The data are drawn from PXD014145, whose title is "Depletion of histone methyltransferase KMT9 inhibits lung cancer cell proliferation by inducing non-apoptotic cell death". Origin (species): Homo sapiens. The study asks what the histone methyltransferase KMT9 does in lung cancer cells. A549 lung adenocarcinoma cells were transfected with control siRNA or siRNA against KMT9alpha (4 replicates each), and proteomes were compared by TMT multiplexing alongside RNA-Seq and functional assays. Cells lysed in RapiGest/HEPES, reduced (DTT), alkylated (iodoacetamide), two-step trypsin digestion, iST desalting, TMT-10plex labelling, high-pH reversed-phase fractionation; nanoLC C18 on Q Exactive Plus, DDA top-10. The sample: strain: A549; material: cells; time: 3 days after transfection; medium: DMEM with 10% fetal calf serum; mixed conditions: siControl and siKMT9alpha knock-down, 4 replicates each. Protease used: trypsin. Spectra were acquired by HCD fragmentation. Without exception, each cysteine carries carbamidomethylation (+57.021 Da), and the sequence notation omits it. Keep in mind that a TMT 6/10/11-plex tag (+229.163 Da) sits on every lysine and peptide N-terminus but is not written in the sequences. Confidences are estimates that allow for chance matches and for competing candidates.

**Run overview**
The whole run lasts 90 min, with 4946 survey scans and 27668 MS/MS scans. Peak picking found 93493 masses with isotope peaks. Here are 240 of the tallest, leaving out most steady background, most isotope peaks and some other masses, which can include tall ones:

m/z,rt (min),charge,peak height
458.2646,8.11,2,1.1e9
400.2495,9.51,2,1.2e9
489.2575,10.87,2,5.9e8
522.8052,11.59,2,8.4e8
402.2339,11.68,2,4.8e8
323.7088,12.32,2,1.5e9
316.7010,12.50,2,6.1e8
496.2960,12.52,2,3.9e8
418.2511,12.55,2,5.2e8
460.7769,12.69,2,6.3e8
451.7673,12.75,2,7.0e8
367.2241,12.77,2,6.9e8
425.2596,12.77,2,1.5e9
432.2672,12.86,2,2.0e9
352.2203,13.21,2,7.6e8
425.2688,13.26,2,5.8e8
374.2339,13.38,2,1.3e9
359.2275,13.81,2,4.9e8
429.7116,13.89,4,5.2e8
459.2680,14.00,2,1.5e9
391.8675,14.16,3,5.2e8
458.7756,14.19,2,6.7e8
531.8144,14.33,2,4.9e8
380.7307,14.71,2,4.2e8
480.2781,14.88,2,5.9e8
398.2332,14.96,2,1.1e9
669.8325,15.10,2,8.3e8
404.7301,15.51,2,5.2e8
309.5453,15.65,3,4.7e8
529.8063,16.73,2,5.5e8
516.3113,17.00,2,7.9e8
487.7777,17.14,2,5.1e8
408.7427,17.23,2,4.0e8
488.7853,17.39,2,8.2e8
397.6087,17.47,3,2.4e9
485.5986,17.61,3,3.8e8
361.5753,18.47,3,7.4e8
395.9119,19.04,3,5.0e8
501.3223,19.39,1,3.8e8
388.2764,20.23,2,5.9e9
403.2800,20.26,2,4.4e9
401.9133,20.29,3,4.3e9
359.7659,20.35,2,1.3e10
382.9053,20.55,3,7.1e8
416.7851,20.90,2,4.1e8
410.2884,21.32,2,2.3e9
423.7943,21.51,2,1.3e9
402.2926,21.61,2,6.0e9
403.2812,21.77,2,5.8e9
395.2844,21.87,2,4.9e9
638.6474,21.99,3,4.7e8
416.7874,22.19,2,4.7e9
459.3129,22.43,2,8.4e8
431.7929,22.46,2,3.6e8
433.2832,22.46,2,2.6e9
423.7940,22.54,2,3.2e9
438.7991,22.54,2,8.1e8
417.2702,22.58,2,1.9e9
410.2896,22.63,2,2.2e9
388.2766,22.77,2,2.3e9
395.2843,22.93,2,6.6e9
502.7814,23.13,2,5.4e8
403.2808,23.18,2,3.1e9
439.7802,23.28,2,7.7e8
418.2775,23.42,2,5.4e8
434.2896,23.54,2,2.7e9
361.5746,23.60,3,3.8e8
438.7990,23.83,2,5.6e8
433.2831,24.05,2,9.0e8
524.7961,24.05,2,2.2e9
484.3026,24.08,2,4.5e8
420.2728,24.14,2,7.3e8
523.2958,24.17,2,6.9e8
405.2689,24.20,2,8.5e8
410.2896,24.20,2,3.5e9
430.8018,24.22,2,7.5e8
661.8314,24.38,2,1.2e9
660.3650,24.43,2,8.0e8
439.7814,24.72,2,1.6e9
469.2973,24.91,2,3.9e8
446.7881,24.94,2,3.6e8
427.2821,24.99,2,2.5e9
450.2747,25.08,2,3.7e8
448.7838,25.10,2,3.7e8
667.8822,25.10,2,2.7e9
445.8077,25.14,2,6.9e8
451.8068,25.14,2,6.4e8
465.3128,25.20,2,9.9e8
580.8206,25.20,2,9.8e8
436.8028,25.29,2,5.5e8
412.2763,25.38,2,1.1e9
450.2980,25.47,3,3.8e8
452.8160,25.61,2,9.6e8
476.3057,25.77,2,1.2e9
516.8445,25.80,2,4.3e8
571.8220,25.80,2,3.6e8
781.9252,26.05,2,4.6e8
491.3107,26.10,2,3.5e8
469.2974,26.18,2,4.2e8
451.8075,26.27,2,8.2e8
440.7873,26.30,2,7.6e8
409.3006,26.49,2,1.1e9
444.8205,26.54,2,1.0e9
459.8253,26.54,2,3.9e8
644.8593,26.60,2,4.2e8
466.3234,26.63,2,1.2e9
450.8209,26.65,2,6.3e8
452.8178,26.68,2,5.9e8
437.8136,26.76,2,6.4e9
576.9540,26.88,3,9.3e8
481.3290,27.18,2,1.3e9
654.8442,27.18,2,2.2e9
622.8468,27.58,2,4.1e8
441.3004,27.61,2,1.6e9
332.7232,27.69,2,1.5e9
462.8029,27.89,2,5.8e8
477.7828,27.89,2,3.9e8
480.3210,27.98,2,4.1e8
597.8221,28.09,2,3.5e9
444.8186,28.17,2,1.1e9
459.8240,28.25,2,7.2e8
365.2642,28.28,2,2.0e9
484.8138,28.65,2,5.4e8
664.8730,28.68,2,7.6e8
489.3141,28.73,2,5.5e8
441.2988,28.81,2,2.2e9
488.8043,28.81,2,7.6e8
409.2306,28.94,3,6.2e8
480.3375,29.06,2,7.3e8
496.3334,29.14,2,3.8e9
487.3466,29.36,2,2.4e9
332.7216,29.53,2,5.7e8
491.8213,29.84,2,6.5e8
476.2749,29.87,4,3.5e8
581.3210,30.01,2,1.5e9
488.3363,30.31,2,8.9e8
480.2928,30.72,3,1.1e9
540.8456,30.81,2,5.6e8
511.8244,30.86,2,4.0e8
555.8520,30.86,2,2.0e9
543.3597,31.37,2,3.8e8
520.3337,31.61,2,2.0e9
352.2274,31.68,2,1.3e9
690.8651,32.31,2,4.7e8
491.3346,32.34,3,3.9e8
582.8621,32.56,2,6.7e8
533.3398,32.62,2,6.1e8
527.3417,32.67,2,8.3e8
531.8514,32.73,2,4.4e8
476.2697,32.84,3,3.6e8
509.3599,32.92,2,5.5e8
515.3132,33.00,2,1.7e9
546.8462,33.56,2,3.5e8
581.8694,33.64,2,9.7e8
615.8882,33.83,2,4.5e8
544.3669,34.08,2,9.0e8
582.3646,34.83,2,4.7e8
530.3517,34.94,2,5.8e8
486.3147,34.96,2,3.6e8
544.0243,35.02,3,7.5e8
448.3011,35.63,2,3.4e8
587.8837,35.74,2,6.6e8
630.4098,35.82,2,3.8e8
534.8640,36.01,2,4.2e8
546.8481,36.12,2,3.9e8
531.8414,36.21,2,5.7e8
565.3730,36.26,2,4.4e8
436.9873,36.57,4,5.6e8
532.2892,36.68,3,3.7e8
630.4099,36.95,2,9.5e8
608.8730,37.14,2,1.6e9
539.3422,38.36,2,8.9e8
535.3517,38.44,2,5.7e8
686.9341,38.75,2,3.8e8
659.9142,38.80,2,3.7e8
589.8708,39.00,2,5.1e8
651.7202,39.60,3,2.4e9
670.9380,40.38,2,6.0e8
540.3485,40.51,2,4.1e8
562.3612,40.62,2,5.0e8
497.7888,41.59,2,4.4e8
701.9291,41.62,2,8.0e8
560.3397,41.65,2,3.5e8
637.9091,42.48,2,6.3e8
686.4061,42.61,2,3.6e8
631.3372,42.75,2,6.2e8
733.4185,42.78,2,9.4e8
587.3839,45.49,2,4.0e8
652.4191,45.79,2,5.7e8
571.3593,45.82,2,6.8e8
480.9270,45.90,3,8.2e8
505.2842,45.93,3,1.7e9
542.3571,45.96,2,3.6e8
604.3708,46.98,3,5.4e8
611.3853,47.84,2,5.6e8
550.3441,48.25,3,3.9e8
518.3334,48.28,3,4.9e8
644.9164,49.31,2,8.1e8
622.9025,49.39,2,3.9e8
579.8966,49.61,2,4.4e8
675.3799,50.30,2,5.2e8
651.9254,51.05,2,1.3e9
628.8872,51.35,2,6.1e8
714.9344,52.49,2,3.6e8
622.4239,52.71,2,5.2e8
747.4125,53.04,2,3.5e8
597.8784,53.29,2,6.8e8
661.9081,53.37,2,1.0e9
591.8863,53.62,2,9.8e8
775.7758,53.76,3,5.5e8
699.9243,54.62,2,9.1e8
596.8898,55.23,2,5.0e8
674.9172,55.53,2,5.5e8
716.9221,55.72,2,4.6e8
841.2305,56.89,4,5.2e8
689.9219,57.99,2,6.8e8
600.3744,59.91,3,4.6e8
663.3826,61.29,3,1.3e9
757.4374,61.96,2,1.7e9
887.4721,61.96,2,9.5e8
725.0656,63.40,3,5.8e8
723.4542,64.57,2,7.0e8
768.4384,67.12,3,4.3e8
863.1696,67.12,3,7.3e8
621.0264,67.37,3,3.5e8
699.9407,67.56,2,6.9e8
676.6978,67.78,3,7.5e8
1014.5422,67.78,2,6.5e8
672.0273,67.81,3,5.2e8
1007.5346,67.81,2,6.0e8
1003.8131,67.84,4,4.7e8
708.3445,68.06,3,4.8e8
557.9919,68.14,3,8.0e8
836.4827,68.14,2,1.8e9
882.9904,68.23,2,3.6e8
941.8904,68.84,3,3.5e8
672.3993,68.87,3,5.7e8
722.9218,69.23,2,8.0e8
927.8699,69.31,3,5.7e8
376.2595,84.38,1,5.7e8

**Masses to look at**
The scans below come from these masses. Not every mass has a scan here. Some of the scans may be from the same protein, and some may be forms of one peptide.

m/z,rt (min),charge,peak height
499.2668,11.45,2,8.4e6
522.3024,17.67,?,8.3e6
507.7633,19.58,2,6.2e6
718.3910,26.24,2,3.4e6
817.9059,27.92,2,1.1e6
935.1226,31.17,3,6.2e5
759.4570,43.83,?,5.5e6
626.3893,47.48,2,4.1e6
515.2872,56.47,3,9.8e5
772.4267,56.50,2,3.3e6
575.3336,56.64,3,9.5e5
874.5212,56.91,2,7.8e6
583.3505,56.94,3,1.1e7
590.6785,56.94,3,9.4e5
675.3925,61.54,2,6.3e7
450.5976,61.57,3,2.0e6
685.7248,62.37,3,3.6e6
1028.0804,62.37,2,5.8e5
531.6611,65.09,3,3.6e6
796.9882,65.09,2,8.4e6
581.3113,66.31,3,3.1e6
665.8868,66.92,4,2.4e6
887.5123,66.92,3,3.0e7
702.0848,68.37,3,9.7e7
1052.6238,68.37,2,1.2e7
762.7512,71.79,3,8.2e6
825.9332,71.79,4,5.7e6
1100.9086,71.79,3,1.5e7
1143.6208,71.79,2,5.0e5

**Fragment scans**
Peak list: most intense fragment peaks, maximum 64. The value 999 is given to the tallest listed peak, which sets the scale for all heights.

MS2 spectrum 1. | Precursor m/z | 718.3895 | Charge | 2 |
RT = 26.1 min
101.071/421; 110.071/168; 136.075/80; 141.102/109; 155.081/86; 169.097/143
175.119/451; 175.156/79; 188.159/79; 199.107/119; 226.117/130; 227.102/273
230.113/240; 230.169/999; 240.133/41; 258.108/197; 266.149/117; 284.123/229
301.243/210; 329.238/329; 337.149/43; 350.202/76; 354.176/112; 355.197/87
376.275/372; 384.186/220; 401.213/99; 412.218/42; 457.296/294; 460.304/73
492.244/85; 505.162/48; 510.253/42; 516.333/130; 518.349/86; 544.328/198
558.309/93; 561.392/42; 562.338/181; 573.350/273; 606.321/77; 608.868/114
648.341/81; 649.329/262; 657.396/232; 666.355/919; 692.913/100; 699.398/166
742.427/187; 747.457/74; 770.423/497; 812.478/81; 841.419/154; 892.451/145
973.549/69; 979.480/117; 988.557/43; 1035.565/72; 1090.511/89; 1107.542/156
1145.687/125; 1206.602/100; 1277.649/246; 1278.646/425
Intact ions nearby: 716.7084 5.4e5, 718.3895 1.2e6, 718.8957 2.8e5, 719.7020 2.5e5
Putative IDs:
#1 VQSPEPPAPER, near certain, 99%
From: Protein scribble homolog (SCRIB, Q14160)
Peak labels:
ion	m/z
imm(Q)	101.07
y1	175.12
intact tag	230.17
int. PPA	266.15
a1	301.24
b1	329.24
y3-NH3	384.19
y3	401.21
b2	457.30
int. PEPPA	492.24
a3	516.33
b3	544.33
y6-H2O	648.34
y6-NH3	649.33
y6	666.36
a5	742.43
b5	770.42
y8	892.45
y9	979.48
b8	1035.57
y10-NH3	1090.51
y10	1107.54

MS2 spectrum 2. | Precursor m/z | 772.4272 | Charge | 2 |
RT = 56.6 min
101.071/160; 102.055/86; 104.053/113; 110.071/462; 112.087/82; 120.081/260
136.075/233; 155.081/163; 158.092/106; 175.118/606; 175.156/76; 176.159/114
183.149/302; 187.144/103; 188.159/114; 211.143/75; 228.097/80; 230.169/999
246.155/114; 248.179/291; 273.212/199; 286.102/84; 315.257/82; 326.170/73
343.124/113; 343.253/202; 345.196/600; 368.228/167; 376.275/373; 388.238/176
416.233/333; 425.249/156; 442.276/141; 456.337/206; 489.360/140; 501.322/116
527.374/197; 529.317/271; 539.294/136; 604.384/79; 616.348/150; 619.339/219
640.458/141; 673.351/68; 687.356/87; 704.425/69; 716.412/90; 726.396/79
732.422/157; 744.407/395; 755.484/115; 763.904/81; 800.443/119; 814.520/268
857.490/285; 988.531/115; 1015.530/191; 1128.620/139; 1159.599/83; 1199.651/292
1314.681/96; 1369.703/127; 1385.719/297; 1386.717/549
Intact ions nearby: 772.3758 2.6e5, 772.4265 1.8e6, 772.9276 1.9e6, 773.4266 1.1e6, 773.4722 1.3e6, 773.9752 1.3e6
Putative IDs:
#1 DALSQLMNGPIR, near certain, 99%
From: Retinoid-inducible serine carboxypeptidase (SCPEP1, Q9HB40)
Peak labels:
ion	m/z
imm(Q)	101.07
imm(M)	104.05
imm(R-NH3)	112.09
y1-NH3	158.09
y1	175.12
intact tag	230.17
b1	345.20
y3-NH3	368.23
a2	388.24
b2	416.23
y4-NH3	425.25
y4	442.28
a3	501.32
b3	529.32
y5-NH3	539.29
b4	616.35
y6	687.36
a5	716.41
b5-H2O	726.40
b5	744.41
precursor-NH3++	763.90
y7	800.44
b6	857.49
b7	988.53
y9	1015.53
y10	1128.62
b9	1159.60
y11	1199.65

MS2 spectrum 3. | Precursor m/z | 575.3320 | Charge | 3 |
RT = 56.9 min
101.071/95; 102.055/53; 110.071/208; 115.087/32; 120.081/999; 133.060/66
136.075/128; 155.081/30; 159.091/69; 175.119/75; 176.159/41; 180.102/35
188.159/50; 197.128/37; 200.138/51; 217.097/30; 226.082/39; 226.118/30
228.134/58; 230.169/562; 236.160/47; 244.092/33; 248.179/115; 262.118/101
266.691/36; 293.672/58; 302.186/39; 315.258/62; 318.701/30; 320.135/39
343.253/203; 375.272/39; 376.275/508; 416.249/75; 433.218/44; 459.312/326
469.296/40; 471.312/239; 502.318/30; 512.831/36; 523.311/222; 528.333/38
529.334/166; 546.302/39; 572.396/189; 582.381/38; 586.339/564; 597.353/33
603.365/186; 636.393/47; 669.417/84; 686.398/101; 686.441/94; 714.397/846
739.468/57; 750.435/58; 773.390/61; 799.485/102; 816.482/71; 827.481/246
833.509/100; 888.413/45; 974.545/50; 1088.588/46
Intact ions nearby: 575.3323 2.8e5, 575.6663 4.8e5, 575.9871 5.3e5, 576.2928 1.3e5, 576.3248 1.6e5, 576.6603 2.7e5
Putative IDs:
#1 LQDQIFNLM[Oxidation]K, near certain, 99%
From: Regulator of G-protein signaling 10 (RGS10, O43665)
Peak labels:
ion	m/z
imm(Q)	101.07
imm(F)	120.08
int. NL-CO	200.14
int. NL	228.13
intact tag	230.17
int. QD	244.09
int. FN	262.12
a1	315.26
y3++	318.70
b1	343.25
y1	376.28
y2-CH4SO	459.31
b2	471.31
y2	523.31
y3-CH4SO	572.40
b3	586.34
y3	636.39
a4	686.40
y4-CH4SO	686.44
b4	714.40
y4	750.44
a5	799.49
b5	827.48
y5-CH4SO	833.51
b6	974.55
b7	1088.59

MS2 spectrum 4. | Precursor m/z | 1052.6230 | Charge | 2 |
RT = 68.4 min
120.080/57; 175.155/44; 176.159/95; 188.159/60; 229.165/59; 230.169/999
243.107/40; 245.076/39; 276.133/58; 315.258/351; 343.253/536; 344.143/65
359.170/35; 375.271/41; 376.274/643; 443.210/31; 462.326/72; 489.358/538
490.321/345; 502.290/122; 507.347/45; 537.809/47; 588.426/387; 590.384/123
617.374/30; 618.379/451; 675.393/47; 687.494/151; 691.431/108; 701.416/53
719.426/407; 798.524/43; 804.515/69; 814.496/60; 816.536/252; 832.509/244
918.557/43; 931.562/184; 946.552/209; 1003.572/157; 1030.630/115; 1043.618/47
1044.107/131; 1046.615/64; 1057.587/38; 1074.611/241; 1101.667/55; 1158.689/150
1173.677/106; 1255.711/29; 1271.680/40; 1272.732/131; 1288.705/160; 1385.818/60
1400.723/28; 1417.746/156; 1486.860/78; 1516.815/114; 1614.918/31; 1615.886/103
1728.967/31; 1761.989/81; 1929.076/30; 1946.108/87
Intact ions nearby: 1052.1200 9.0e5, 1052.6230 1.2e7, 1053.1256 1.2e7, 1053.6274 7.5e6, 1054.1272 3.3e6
Putative IDs:
#1 IFQTLNGAVDEVVLK, near certain, 99%
From: Procollagen-lysine,2-oxoglutarate 5-dioxygenase 2 (PLOD2, O00469)
Peak labels:
ion	m/z
imm(F)	120.08
intact tag	230.17
int. NGA	243.11
int. DE	245.08
int. FQ	276.13
a1	315.26
b1	343.25
int. VDE	344.14
y1	376.27
int. VDEV	443.21
a2	462.33
y2	489.36
b2	490.32
y3	588.43
a3	590.38
b3	618.38
y4	687.49
a4	691.43
b4-H2O	701.42
b4	719.43
y5-H2O	798.52
a5	804.52
b5-H2O	814.50
y5	816.54
b5	832.51
a6	918.56
y6	931.56
b6	946.55
b7	1003.57
y7	1030.63
precursor-H2O++	1043.62
precursor-NH3++	1044.11
a8	1046.62
b8-NH3	1057.59
b8	1074.61
y8	1101.67
y9	1158.69
b9	1173.68
y10-NH3	1255.71
b10-NH3	1271.68
y10	1272.73
b10	1288.71
y11	1385.82
b11-NH3	1400.72
b11	1417.75
y12	1486.86
b12	1516.82
y13	1614.92
b13	1615.89
b14	1728.97
y14	1761.99

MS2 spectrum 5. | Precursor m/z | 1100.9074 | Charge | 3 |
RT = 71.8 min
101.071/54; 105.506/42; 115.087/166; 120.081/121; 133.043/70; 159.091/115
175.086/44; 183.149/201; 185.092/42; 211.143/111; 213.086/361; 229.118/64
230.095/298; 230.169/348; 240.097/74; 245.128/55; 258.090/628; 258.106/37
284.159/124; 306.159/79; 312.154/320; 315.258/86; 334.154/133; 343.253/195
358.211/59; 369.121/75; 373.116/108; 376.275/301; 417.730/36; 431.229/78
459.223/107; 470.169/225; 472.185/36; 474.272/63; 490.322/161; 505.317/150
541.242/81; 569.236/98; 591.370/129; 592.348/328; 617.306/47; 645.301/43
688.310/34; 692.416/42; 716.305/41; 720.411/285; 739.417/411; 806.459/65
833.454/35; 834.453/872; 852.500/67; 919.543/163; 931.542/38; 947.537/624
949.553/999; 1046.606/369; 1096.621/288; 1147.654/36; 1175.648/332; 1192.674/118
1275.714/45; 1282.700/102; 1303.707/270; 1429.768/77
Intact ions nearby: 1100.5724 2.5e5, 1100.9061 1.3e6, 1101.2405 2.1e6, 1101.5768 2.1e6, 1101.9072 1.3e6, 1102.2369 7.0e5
Putative IDs:
#1 IFTENIVEQPCPDVFWFPIFSEK, near certain, 99%
From: Procollagen-lysine,2-oxoglutarate 5-dioxygenase 2 (PLOD2, O00469)
Peak labels:
ion	m/z
imm(Q)	101.07
imm(F)	120.08
imm(C(cam))	133.04
imm(W)	159.09
int. PI-CO	183.15
int. PD-CO	185.09
int. PI	211.14
int. PD	213.09
int. VE	229.12
int. PC-CO	230.10
intact tag	230.17
int. EQ-H2O	240.10
int. FP	245.13
int. PC	258.09
int. EQ	258.11
int. FW-CO	306.16
int. PDV	312.15
a1	315.26
int. FW	334.15
b1	343.25
int. FPI	358.21
int. CPD	373.12
y1	376.28
int. PDVF	459.22
int. PCPD	470.17
int. CPDV	472.19
b2	490.32
y2	505.32
int. PCPDV	569.24
b3	591.37
y3	592.35
int. PDVFW	645.30
a4	692.42
int. PCPDVF	716.31
b4	720.41
y4	739.42
a5	806.46
b5	834.45
y5	852.50
a6	919.54
y6-H2O	931.54
b6	947.54
y6	949.55
b7	1046.61
y7	1096.62
a8	1147.65
b8	1175.65
a9	1275.71
y8	1282.70
b9	1303.71
y9	1429.77

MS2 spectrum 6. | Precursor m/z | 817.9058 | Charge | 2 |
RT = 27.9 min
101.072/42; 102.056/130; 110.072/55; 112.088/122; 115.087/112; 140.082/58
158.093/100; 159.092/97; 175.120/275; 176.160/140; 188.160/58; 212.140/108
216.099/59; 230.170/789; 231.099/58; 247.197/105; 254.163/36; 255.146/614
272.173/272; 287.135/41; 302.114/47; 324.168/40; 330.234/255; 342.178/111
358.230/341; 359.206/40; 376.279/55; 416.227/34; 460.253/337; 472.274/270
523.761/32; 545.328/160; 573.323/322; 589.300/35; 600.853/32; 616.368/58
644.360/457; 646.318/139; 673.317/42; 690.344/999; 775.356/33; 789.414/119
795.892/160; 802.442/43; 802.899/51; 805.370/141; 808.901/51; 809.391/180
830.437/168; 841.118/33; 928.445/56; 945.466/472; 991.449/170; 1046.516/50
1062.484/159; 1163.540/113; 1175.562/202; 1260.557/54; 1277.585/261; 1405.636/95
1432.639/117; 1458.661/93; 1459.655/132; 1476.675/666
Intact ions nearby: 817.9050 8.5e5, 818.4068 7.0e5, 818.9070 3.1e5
Putative IDs:
#1 QNTAWDTETSPR, near certain, 99%
From: Trinucleotide repeat-containing gene 6A protein (TNRC6A, Q8NDV7)
Peak labels:
ion	m/z
imm(Q)	101.07
imm(E)	102.06
imm(R-NH3)	112.09
y1-NH3	158.09
imm(W)	159.09
y1	175.12
int. NT	216.10
intact tag	230.17
int. TE	231.10
y2-H2O	254.16
y2-NH3	255.15
y2	272.17
int. NTA	287.14
int. WD	302.11
a1	330.23
y3-NH3	342.18
b1	358.23
y3	359.21
y4	460.25
b2	472.27
a3	545.33
b3	573.32
y5	589.30
a4	616.37
b4	644.36
y6-NH3	673.32
y6	690.34
a5	802.44
y7	805.37
precursor-H2O++	808.90
precursor-NH3++	809.39
b5	830.44
b6-NH3	928.45
b6	945.47
y8	991.45
b7	1046.52
y9	1062.48
y10	1163.54
b8	1175.56
y11-NH3	1260.56
y11	1277.59

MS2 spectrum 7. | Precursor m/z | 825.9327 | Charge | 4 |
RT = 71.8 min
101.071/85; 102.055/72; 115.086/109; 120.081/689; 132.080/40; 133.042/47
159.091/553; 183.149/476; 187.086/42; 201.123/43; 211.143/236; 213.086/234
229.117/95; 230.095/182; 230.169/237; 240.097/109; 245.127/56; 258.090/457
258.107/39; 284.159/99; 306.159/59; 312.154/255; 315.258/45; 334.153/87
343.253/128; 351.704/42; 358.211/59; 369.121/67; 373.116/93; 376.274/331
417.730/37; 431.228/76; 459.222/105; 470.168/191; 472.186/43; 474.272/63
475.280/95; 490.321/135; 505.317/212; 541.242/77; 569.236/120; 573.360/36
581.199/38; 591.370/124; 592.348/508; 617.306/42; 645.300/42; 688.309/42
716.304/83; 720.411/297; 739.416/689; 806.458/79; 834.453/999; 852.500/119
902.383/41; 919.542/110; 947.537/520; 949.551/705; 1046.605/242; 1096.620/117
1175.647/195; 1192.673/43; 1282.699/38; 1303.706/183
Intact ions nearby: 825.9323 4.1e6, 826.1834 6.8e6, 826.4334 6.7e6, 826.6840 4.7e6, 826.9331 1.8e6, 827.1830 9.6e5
Same neutral mass as scan 5, in a different charge state and at about the same time. Shared peaks include scan 5's y1, y2, y3, y4, y5, y6, y7 and y8.
Putative IDs:
#1 IFTENIVEQPCPDVFWFPIFSEK, near certain, 99%
From: Procollagen-lysine,2-oxoglutarate 5-dioxygenase 2 (PLOD2, O00469)
Peak labels:
ion	m/z
imm(Q)	101.07
imm(E)	102.06
imm(F)	120.08
imm(C(cam))	133.04
imm(W)	159.09
int. PI-CO	183.15
int. VE-CO	201.12
int. PI	211.14
int. PD	213.09
int. VE	229.12
int. PC-CO	230.10
intact tag	230.17
int. EQ-H2O	240.10
int. FP	245.13
int. PC	258.09
int. EQ	258.11
int. FW-CO	306.16
int. PDV	312.15
a1	315.26
int. FW	334.15
b1	343.25
int. FPI	358.21
int. CPD	373.12
y1	376.27
int. PDVF	459.22
int. PCPD	470.17
int. CPDV	472.19
y6++	475.28
b2	490.32
y2	505.32
int. PCPDV	569.24
b3-H2O	573.36
b3	591.37
y3	592.35
int. PDVFW	645.30
int. PCPDVF	716.30
b4	720.41
y4	739.42
a5	806.46
b5	834.45
y5	852.50
a6	919.54
b6	947.54
y6	949.55
b7	1046.61
y7	1096.62
b8	1175.65
y8	1282.70
b9	1303.71

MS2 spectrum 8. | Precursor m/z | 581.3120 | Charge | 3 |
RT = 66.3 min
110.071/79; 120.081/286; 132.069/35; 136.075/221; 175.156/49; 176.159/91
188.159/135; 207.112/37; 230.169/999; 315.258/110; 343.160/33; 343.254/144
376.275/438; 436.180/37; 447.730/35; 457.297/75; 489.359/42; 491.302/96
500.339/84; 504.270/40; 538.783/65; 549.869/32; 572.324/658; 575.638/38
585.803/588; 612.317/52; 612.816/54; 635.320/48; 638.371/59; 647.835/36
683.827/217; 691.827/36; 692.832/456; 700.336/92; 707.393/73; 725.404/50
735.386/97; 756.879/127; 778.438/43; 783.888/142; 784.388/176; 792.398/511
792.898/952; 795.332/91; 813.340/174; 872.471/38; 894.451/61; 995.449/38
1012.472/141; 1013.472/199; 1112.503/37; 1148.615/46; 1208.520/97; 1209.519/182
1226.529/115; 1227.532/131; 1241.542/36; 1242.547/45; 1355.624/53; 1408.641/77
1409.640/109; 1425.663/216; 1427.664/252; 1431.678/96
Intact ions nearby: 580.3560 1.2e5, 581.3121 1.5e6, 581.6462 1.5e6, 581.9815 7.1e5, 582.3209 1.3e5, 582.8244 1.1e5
Putative IDs: no confident match

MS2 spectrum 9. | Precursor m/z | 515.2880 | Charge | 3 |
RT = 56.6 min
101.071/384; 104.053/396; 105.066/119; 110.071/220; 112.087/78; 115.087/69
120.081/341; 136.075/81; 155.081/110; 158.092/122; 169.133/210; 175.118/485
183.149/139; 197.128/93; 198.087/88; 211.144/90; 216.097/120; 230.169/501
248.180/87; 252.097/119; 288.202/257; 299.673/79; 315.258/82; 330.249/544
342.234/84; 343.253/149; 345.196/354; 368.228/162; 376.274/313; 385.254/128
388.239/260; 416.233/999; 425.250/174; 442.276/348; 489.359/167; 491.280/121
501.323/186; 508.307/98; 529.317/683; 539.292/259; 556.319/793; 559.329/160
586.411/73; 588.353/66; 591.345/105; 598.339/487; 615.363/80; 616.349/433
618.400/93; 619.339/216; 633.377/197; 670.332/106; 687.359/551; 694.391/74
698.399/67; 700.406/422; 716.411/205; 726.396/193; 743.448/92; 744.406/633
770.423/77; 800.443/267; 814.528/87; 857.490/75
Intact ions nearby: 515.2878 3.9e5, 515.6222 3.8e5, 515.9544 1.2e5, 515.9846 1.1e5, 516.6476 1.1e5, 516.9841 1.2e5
The same neutral mass as scan 2, in a different charge state and at about the same time. Recurring here: scan 2's b3, b4, b5, b6, y1, y4, y6 and y7.
Putative IDs:
#1 DALSQLMNGPIR, near certain, 99%
From: Retinoid-inducible serine carboxypeptidase (SCPEP1, Q9HB40)
Peak labels:
ion	m/z
imm(Q)	101.07
imm(M)	104.05
imm(R-NH3)	112.09
int. GP	155.08
y1-NH3	158.09
y1	175.12
int. PI-CO	183.15
int. SQ-H2O	198.09
int. PI	211.14
int. SQ	216.10
intact tag	230.17
y2	288.20
b1	345.20
y3-NH3	368.23
y3	385.25
a2	388.24
b2	416.23
y4-NH3	425.25
y4	442.28
a3	501.32
b3	529.32
y5-NH3	539.29
y5	556.32
a4	588.35
b4-H2O	598.34
b4	616.35
y6-NH3	670.33
y6	687.36
a5	716.41
b5-H2O	726.40
b5	744.41
y7	800.44
b6	857.49

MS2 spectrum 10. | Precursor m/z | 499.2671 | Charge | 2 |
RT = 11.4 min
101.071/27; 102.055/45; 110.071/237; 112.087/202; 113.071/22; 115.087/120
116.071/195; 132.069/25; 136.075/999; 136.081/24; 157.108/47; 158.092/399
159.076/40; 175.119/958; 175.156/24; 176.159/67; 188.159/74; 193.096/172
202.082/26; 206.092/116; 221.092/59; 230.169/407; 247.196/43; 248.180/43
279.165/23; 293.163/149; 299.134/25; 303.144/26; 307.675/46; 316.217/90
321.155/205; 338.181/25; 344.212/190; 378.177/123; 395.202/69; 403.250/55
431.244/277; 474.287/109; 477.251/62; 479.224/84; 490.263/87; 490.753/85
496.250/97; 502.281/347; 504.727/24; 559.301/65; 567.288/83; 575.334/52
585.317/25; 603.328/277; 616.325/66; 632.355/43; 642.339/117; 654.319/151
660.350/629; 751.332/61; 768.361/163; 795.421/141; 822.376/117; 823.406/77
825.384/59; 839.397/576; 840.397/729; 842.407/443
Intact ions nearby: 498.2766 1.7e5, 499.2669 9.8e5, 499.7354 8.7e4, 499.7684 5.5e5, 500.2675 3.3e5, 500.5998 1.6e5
Putative IDs:
#1 NSATGYR, near certain, 99%
From: Leucyl-cystinyl aminopeptidase (LNPEP, Q9UIQ6)
Peak labels:
ion	m/z
imm(R-NH3)	112.09
imm(Y)	136.08
y1-H2O	157.11
y1-NH3	158.09
int. SA	159.08
y1	175.12
int. GY-CO	193.10
int. GY	221.09
intact tag	230.17
a1	316.22
y2-NH3	321.16
y2	338.18
b1	344.21
y3-NH3	378.18
y3	395.20
a2	403.25
b2	431.24
a3	474.29
y4-NH3	479.22
precursor-H2O++	490.26
precursor-NH3++	490.75
y4	496.25
b3	502.28
y5	567.29
a4	575.33
b4-H2O	585.32
b4	603.33
a5	632.36
b5-H2O	642.34
y6	654.32
b5	660.35
a6	795.42
b6	823.41

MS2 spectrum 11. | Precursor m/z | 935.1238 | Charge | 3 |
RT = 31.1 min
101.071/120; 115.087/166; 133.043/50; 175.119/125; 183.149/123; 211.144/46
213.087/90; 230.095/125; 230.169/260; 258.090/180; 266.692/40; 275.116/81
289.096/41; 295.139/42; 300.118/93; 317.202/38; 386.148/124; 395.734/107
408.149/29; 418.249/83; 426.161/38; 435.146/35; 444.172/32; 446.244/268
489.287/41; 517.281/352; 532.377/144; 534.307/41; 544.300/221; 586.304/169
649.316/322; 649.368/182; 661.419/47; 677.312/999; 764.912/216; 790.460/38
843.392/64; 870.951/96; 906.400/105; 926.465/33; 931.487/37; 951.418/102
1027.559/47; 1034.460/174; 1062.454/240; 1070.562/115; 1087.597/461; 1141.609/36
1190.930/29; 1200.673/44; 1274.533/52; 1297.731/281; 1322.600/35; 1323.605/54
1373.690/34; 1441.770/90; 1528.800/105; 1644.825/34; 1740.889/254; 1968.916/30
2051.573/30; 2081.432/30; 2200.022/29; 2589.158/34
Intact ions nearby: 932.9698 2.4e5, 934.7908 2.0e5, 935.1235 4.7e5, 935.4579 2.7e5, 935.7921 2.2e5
Putative IDs:
#1 SEACPCQPDSGSPLPAEEEKR at M+1, near certain, 99%
From: Protein scribble homolog (SCRIB, Q14160)
Peak labels:
ion	m/z
imm(Q)	101.07
imm(C(cam))	133.04
y1	175.12
int. PL-CO	183.15
int. PL	211.14
int. PD	213.09
int. CP-CO	230.10
intact tag	230.17
int. CP	258.09
y2++	266.69
int. CQ	289.10
int. PDS	300.12
b1	317.20
int. PCQ	386.15
y4++	395.73
a2	418.25
int. PDSGS	444.17
b2	446.24
a3	489.29
b3	517.28
y2	532.38
y7++	544.30
a4	649.32
y9++	649.37
y3	661.42
b4	677.31
y12++	764.91
y4	790.46
y14++	870.95
y15-NH3++	926.47
a7	1034.46
b7	1062.45
y7-NH3	1070.56
y7	1087.60
y8	1200.67
b9	1274.53
y9	1297.73
y14	1740.89

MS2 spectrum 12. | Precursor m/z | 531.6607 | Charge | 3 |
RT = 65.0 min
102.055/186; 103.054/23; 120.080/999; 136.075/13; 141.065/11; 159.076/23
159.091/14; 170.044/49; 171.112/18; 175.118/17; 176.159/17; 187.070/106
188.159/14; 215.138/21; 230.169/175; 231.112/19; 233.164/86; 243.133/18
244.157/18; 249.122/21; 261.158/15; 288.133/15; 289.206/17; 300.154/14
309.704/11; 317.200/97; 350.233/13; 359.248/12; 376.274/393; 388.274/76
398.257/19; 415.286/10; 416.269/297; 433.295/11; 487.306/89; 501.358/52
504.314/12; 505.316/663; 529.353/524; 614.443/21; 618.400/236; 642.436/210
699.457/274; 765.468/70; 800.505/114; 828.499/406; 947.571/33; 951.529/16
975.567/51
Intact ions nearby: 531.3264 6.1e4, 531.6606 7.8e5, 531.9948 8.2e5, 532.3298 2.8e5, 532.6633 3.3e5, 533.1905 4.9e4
Putative IDs:
#1 SVLIGEFLEK, near certain, 99%
From: mRNA cap guanine-N(7) methyltransferase (RNMT, O43148)
Peak labels:
ion	m/z
imm(E)	102.06
imm(F)	120.08
int. GE-CO	159.08
int. IG	171.11
int. GE	187.07
int. LE-CO	215.14
intact tag	230.17
int. FL-CO	233.16
int. LE	243.13
y2-H2O++	244.16
int. FL	261.16
a1	289.21
int. IGE	300.15
y3++	309.70
b1	317.20
y1-NH3	359.25
y1	376.27
a2	388.27
b2-H2O	398.26
b2	416.27
y2-H2O	487.31
a3	501.36
y2	505.32
b3	529.35
a4	614.44
y3	618.40
b4	642.44
b5	699.46
y4	765.47
a6	800.51
b6	828.50
a7	947.57
y6	951.53
b7	975.57

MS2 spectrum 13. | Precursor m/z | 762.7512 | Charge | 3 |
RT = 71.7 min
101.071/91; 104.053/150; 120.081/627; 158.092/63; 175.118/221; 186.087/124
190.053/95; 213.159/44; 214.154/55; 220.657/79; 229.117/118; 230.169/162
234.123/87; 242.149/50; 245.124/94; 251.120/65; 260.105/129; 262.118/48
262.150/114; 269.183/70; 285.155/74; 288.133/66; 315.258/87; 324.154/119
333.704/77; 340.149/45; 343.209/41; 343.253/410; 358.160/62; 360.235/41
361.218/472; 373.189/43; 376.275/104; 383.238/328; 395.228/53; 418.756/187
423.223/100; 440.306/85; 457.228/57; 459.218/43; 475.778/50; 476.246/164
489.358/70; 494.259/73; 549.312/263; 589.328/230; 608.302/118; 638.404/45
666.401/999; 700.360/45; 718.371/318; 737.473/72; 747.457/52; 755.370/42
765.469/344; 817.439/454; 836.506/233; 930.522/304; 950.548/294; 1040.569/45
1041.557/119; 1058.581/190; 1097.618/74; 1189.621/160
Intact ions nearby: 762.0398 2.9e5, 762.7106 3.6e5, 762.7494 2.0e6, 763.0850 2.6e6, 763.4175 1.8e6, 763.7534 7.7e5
Putative IDs:
#1 LPPEVANFMQLVELDVSR, near certain, 99%
From: Protein scribble homolog (SCRIB, Q14160)
Peak labels:
ion	m/z
imm(Q)	101.07
imm(M)	104.05
imm(F)	120.08
y1-NH3	158.09
y1	175.12
int. AN	186.09
int. LV	213.16
int. QL-CO	214.15
int. EV	229.12
intact tag	230.17
int. NF-CO	234.12
int. QL	242.15
y2-NH3	245.12
int. MQ	260.11
int. NF	262.12
y2	262.15
int. VAN	285.16
a1	315.26
int. PPE	324.15
int. ELD-H2O	340.15
y3-H2O	343.21
b1	343.25
int. ELD	358.16
y3	361.22
int. MQL	373.19
int. PPEV	423.22
b2	440.31
int. VELD	457.23
y4-NH3	459.22
y4	476.25
int. PPEVA	494.26
y5	589.33
int. PPEVAN	608.30
a4	638.40
b4	666.40
y6-H2O	700.36
y6	718.37
a5	737.47
b5-H2O	747.46
b5	765.47
y7	817.44
b6	836.51
y8	930.52
b7	950.55
y9-H2O	1040.57
y9-NH3	1041.56
y9	1058.58
b8	1097.62
y10	1189.62

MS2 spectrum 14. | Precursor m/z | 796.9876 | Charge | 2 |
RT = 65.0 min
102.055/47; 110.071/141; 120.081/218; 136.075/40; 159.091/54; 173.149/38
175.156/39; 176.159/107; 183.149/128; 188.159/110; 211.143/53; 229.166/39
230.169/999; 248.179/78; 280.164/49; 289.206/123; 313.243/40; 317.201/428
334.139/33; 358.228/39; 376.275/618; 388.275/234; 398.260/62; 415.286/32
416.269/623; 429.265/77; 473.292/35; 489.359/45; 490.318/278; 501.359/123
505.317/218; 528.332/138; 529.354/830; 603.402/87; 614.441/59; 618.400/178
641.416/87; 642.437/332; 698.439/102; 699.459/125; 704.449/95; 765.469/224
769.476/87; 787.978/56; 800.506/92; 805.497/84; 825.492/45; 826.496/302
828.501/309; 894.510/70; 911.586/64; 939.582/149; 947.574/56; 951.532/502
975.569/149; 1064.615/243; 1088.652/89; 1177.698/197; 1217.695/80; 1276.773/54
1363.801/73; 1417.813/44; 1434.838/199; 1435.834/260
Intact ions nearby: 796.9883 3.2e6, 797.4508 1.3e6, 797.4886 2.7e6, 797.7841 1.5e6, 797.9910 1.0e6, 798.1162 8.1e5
Same neutral mass as scan 12, at another charge and at about the same time. The peaks in common include that scan's b5, b6, b7, y1, y2, y3, y4 and y6.
Putative IDs:
#1 SVLIGEFLEK, near certain, 99%
From: mRNA cap guanine-N(7) methyltransferase (RNMT, O43148)
Peak labels:
ion	m/z
imm(E)	102.06
imm(F)	120.08
intact tag	230.17
a1	289.21
b1	317.20
int. GEF	334.14
y1	376.28
a2	388.28
b2-H2O	398.26
b2	416.27
a3	501.36
y2	505.32
b3	529.35
a4	614.44
y3	618.40
b4	642.44
b5	699.46
y4	765.47
precursor-H2O++	787.98
a6	800.51
b6	828.50
y5	894.51
a7	947.57
y6	951.53
b7	975.57
y7	1064.62
b8	1088.65
y8	1177.70
b9	1217.70
y9	1276.77

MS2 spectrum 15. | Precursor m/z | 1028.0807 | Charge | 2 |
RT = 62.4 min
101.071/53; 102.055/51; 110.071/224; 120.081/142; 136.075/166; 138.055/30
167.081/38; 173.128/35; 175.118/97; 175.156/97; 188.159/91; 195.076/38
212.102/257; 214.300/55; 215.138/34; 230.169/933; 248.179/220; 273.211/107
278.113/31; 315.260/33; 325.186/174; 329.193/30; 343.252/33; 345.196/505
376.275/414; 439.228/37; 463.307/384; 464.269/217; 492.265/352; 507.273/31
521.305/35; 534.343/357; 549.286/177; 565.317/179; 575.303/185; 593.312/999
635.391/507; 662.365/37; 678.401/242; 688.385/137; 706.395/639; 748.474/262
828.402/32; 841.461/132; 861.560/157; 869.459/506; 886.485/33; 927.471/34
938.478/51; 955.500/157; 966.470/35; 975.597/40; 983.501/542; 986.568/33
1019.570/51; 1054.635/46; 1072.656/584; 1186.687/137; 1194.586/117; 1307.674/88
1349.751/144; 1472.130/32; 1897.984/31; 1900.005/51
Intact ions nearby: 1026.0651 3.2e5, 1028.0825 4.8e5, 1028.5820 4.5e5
Putative IDs:
#1 DFTIYNPNLLTASK, near certain, 99%
From: Vang-like protein 1 (VANGL1, Q8TAA9)
Peak labels:
ion	m/z
imm(F)	120.08
imm(Y)	136.08
int. NP	212.10
int. TI	215.14
intact tag	230.17
int. YN	278.11
int. PNL	325.19
b1	345.20
y1	376.28
int. NPNL	439.23
y2	463.31
a2	464.27
b2	492.27
y3	534.34
a3	565.32
b3-H2O	575.30
b3	593.31
y4	635.39
a4	678.40
b4-H2O	688.39
b4	706.40
y5	748.47
a5	841.46
y6	861.56
b5	869.46
a6	955.50
b6-NH3	966.47
y7	975.60
b6	983.50
precursor-NH3++	1019.57
y8-H2O	1054.64
y8	1072.66
y9	1186.69
b8	1194.59
b9	1307.67
y10	1349.75

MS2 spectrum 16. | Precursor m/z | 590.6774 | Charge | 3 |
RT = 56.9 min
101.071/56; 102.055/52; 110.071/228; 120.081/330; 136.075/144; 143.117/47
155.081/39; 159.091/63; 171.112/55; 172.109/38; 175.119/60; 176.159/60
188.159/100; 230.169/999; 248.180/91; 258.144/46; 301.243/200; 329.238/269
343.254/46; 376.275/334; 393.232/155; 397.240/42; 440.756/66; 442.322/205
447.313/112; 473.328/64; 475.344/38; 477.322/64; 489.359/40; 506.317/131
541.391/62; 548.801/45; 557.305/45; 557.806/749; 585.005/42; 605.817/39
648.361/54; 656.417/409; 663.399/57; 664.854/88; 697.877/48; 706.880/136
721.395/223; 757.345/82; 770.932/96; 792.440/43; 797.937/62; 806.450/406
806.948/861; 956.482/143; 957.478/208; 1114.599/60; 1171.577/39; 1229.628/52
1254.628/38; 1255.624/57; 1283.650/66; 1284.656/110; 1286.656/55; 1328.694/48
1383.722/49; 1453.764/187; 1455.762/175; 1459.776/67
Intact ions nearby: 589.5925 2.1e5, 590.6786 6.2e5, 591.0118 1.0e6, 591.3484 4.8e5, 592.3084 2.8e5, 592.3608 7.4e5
Putative IDs: unassigned

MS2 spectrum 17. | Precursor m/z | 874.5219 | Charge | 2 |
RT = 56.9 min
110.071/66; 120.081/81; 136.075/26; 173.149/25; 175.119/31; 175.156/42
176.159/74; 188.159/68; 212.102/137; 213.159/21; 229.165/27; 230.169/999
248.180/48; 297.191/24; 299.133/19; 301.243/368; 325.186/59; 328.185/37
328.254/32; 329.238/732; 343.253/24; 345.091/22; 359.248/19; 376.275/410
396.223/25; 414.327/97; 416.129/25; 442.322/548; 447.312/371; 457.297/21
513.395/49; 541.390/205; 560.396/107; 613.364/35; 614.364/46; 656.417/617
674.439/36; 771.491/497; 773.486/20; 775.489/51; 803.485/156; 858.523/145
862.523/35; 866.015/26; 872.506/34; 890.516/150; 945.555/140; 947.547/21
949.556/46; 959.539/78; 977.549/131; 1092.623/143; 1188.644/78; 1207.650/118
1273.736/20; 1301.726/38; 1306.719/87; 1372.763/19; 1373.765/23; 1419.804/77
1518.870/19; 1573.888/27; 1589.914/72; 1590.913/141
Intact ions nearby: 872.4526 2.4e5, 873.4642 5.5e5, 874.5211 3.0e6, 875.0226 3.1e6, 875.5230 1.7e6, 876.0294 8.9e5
Putative IDs:
#1 VIVDFSSPNIAK, near certain, 99%
From: Arginine--tRNA ligase, cytoplasmic (RARS1, P54136)
Peak labels:
ion	m/z
imm(F)	120.08
int. PN	212.10
int. IV	213.16
intact tag	230.17
int. SPN	299.13
a1	301.24
int. PNI	325.19
int. IVD	328.19
b1	329.24
y1-NH3	359.25
y1	376.28
int. PNIA	396.22
a2	414.33
b2	442.32
y2	447.31
a3	513.40
b3	541.39
y3	560.40
b4	656.42
y4	674.44
y5	771.49
a5	775.49
b5	803.49
y6	858.52
a6	862.52
precursor-NH3++	866.02
b6-H2O	872.51
b6	890.52
y7	945.56
a7	949.56
b7-H2O	959.54
b7	977.55
y8	1092.62
b9	1188.64
y9	1207.65
a10	1273.74
b10	1301.73
y10	1306.72
b11	1372.76
b11 iso1	1373.77
y11	1419.80

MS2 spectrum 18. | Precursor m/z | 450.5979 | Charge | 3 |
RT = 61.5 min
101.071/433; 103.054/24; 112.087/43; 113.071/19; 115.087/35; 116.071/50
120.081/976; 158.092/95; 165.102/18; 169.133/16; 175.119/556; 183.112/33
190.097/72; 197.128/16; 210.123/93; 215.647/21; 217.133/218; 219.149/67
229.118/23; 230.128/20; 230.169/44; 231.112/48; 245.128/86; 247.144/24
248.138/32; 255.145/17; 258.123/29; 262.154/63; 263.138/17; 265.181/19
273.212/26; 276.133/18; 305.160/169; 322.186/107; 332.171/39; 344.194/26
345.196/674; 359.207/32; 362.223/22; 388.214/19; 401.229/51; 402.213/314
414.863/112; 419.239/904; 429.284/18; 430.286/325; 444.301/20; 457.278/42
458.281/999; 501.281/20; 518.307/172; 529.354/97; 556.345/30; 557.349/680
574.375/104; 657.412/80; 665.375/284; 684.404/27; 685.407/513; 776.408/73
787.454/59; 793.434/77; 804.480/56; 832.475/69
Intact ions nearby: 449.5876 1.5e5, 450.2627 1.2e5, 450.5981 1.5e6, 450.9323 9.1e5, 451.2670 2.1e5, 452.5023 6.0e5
Putative IDs:
#1 DIVQFVPFR, near certain, 99%
From: Copine-3 (CPNE3, O75131) (or a close relative)
Peak labels:
ion	m/z
imm(Q)	101.07
imm(R-NH3)	112.09
imm(F)	120.08
y1-NH3	158.09
int. VP-CO	169.13
y1	175.12
int. VP	197.13
y3++	210.12
int. PF-CO	217.13
int. FV-CO	219.15
intact tag	230.17
int. PF	245.13
int. FV	247.14
int. QF-CO	248.14
int. QF	276.13
y2-NH3	305.16
y2	322.19
int. FVP	344.19
b1	345.20
y3-H2O	401.23
y3-NH3	402.21
y3	419.24
a2	430.29
b2	458.28
y4-NH3	501.28
y4	518.31
a3	529.35
b3	557.35
a4	657.41
y5	665.38
b4	685.41
y6-NH3	776.41
y6	793.43
a5	804.48
b5	832.48

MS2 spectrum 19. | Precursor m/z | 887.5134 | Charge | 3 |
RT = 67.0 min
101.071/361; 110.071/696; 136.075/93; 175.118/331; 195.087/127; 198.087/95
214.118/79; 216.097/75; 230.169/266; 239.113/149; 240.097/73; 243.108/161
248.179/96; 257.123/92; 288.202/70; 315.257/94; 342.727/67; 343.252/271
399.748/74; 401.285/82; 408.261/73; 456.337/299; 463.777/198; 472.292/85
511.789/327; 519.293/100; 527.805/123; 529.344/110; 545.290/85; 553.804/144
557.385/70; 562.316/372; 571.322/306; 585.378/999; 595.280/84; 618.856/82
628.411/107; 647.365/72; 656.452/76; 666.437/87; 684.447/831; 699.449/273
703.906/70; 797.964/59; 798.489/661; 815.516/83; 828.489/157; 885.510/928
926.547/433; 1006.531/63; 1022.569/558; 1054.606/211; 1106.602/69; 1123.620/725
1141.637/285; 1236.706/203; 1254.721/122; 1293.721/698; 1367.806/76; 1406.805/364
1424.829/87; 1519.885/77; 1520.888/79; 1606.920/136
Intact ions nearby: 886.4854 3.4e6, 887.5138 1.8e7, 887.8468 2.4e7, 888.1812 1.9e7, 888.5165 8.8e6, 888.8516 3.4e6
Putative IDs:
#1 LLEVNQQSLLGLTHGEAVQLLR, near certain, 99%
From: Protein scribble homolog (SCRIB, Q14160)
Peak labels:
ion	m/z
imm(Q)	101.07
imm(H)	110.07
y1	175.12
int. HG	195.09
int. QS-H2O	198.09
int. VN	214.12
int. QS	216.10
intact tag	230.17
int. TH	239.11
int. NQ	243.11
int. QQ	257.12
y2	288.20
a1	315.26
b1	343.25
y3	401.29
b2	456.34
y9++	511.79
y4	529.34
y10-NH3++	553.80
a3	557.39
y10++	562.32
b3	585.38
y11++	618.86
y5	628.41
y12++	647.37
a4	656.45
b4-H2O	666.44
b4	684.45
y6	699.45
y13++	703.91
b5	798.49
y7	828.49
y8	885.51
b6	926.55
y9	1022.57
b7	1054.61
y10	1123.62
b8	1141.64
y11	1236.71
b9	1254.72
y12	1293.72
b10	1367.81
y13	1406.81
b11	1424.83
y14	1519.89
b12-NH3	1520.89
y15	1606.92

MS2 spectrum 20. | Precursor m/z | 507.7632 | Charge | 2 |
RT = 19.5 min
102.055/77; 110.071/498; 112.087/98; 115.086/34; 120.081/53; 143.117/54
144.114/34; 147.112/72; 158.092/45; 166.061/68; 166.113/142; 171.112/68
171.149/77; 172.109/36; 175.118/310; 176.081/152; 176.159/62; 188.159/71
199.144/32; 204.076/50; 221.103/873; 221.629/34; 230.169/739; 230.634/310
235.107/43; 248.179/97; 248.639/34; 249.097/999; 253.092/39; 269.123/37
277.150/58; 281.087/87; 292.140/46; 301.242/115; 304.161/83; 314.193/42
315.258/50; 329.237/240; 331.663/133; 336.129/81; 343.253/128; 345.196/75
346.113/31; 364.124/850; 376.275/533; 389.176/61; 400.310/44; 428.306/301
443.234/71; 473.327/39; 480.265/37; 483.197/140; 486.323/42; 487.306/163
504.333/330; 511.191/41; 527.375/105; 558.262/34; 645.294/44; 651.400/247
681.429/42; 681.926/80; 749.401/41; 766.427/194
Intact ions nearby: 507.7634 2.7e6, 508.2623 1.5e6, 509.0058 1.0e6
Putative IDs: unknown

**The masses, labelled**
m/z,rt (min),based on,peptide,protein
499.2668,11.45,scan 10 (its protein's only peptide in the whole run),NSATGYR,LNPEP (rests on one peptide)
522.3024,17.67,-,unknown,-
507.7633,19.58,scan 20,unknown,-
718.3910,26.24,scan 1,VQSPEPPAPER,SCRIB
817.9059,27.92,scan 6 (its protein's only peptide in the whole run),QNTAWDTETSPR,TNRC6A (rests on one peptide)
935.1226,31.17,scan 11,SEACPCQPDSGSPLPAEEEKR at M+1,SCRIB
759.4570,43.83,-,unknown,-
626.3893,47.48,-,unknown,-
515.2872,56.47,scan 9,DALSQLMNGPIR,SCPEP1
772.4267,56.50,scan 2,DALSQLMNGPIR,SCPEP1
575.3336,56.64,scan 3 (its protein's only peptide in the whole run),LQDQIFNLM[Oxidation]K,RGS10 (rests on one peptide)
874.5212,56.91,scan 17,VIVDFSSPNIAK,RARS1
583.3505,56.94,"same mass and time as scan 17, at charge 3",VIVDFSSPNIAK,RARS1
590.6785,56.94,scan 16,unknown,-
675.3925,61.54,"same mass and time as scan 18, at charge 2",DIVQFVPFR,CPNE3 (or a close relative)
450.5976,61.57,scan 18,DIVQFVPFR,CPNE3 (or a close relative)
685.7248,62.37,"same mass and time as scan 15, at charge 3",DFTIYNPNLLTASK,VANGL1
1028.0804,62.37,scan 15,DFTIYNPNLLTASK,VANGL1
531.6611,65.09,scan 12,SVLIGEFLEK,RNMT
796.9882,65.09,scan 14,SVLIGEFLEK,RNMT
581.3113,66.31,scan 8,unknown,-
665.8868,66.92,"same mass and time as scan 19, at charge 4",LLEVNQQSLLGLTHGEAVQLLR,SCRIB
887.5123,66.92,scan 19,LLEVNQQSLLGLTHGEAVQLLR,SCRIB
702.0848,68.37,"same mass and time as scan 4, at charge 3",IFQTLNGAVDEVVLK,PLOD2
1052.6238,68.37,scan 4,IFQTLNGAVDEVVLK,PLOD2
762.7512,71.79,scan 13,LPPEVANFMQLVELDVSR,SCRIB
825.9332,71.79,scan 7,IFTENIVEQPCPDVFWFPIFSEK,PLOD2
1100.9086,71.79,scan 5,IFTENIVEQPCPDVFWFPIFSEK,PLOD2
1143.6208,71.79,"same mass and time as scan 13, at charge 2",LPPEVANFMQLVELDVSR,SCRIB

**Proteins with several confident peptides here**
- Scans 1, 11, 13 and 19: 4 peptides of Protein scribble homolog (SCRIB, Q14160). These scans cover residues 74-91, 493-513, 1157-1178 and 1473-1483 of its 1655 residues.
- Scans 4, 5 and 7: 2 peptides of Procollagen-lysine,2-oxoglutarate 5-dioxygenase 2 (PLOD2, O00469). These scans cover residues 218-232 and 552-574 of its 737 residues.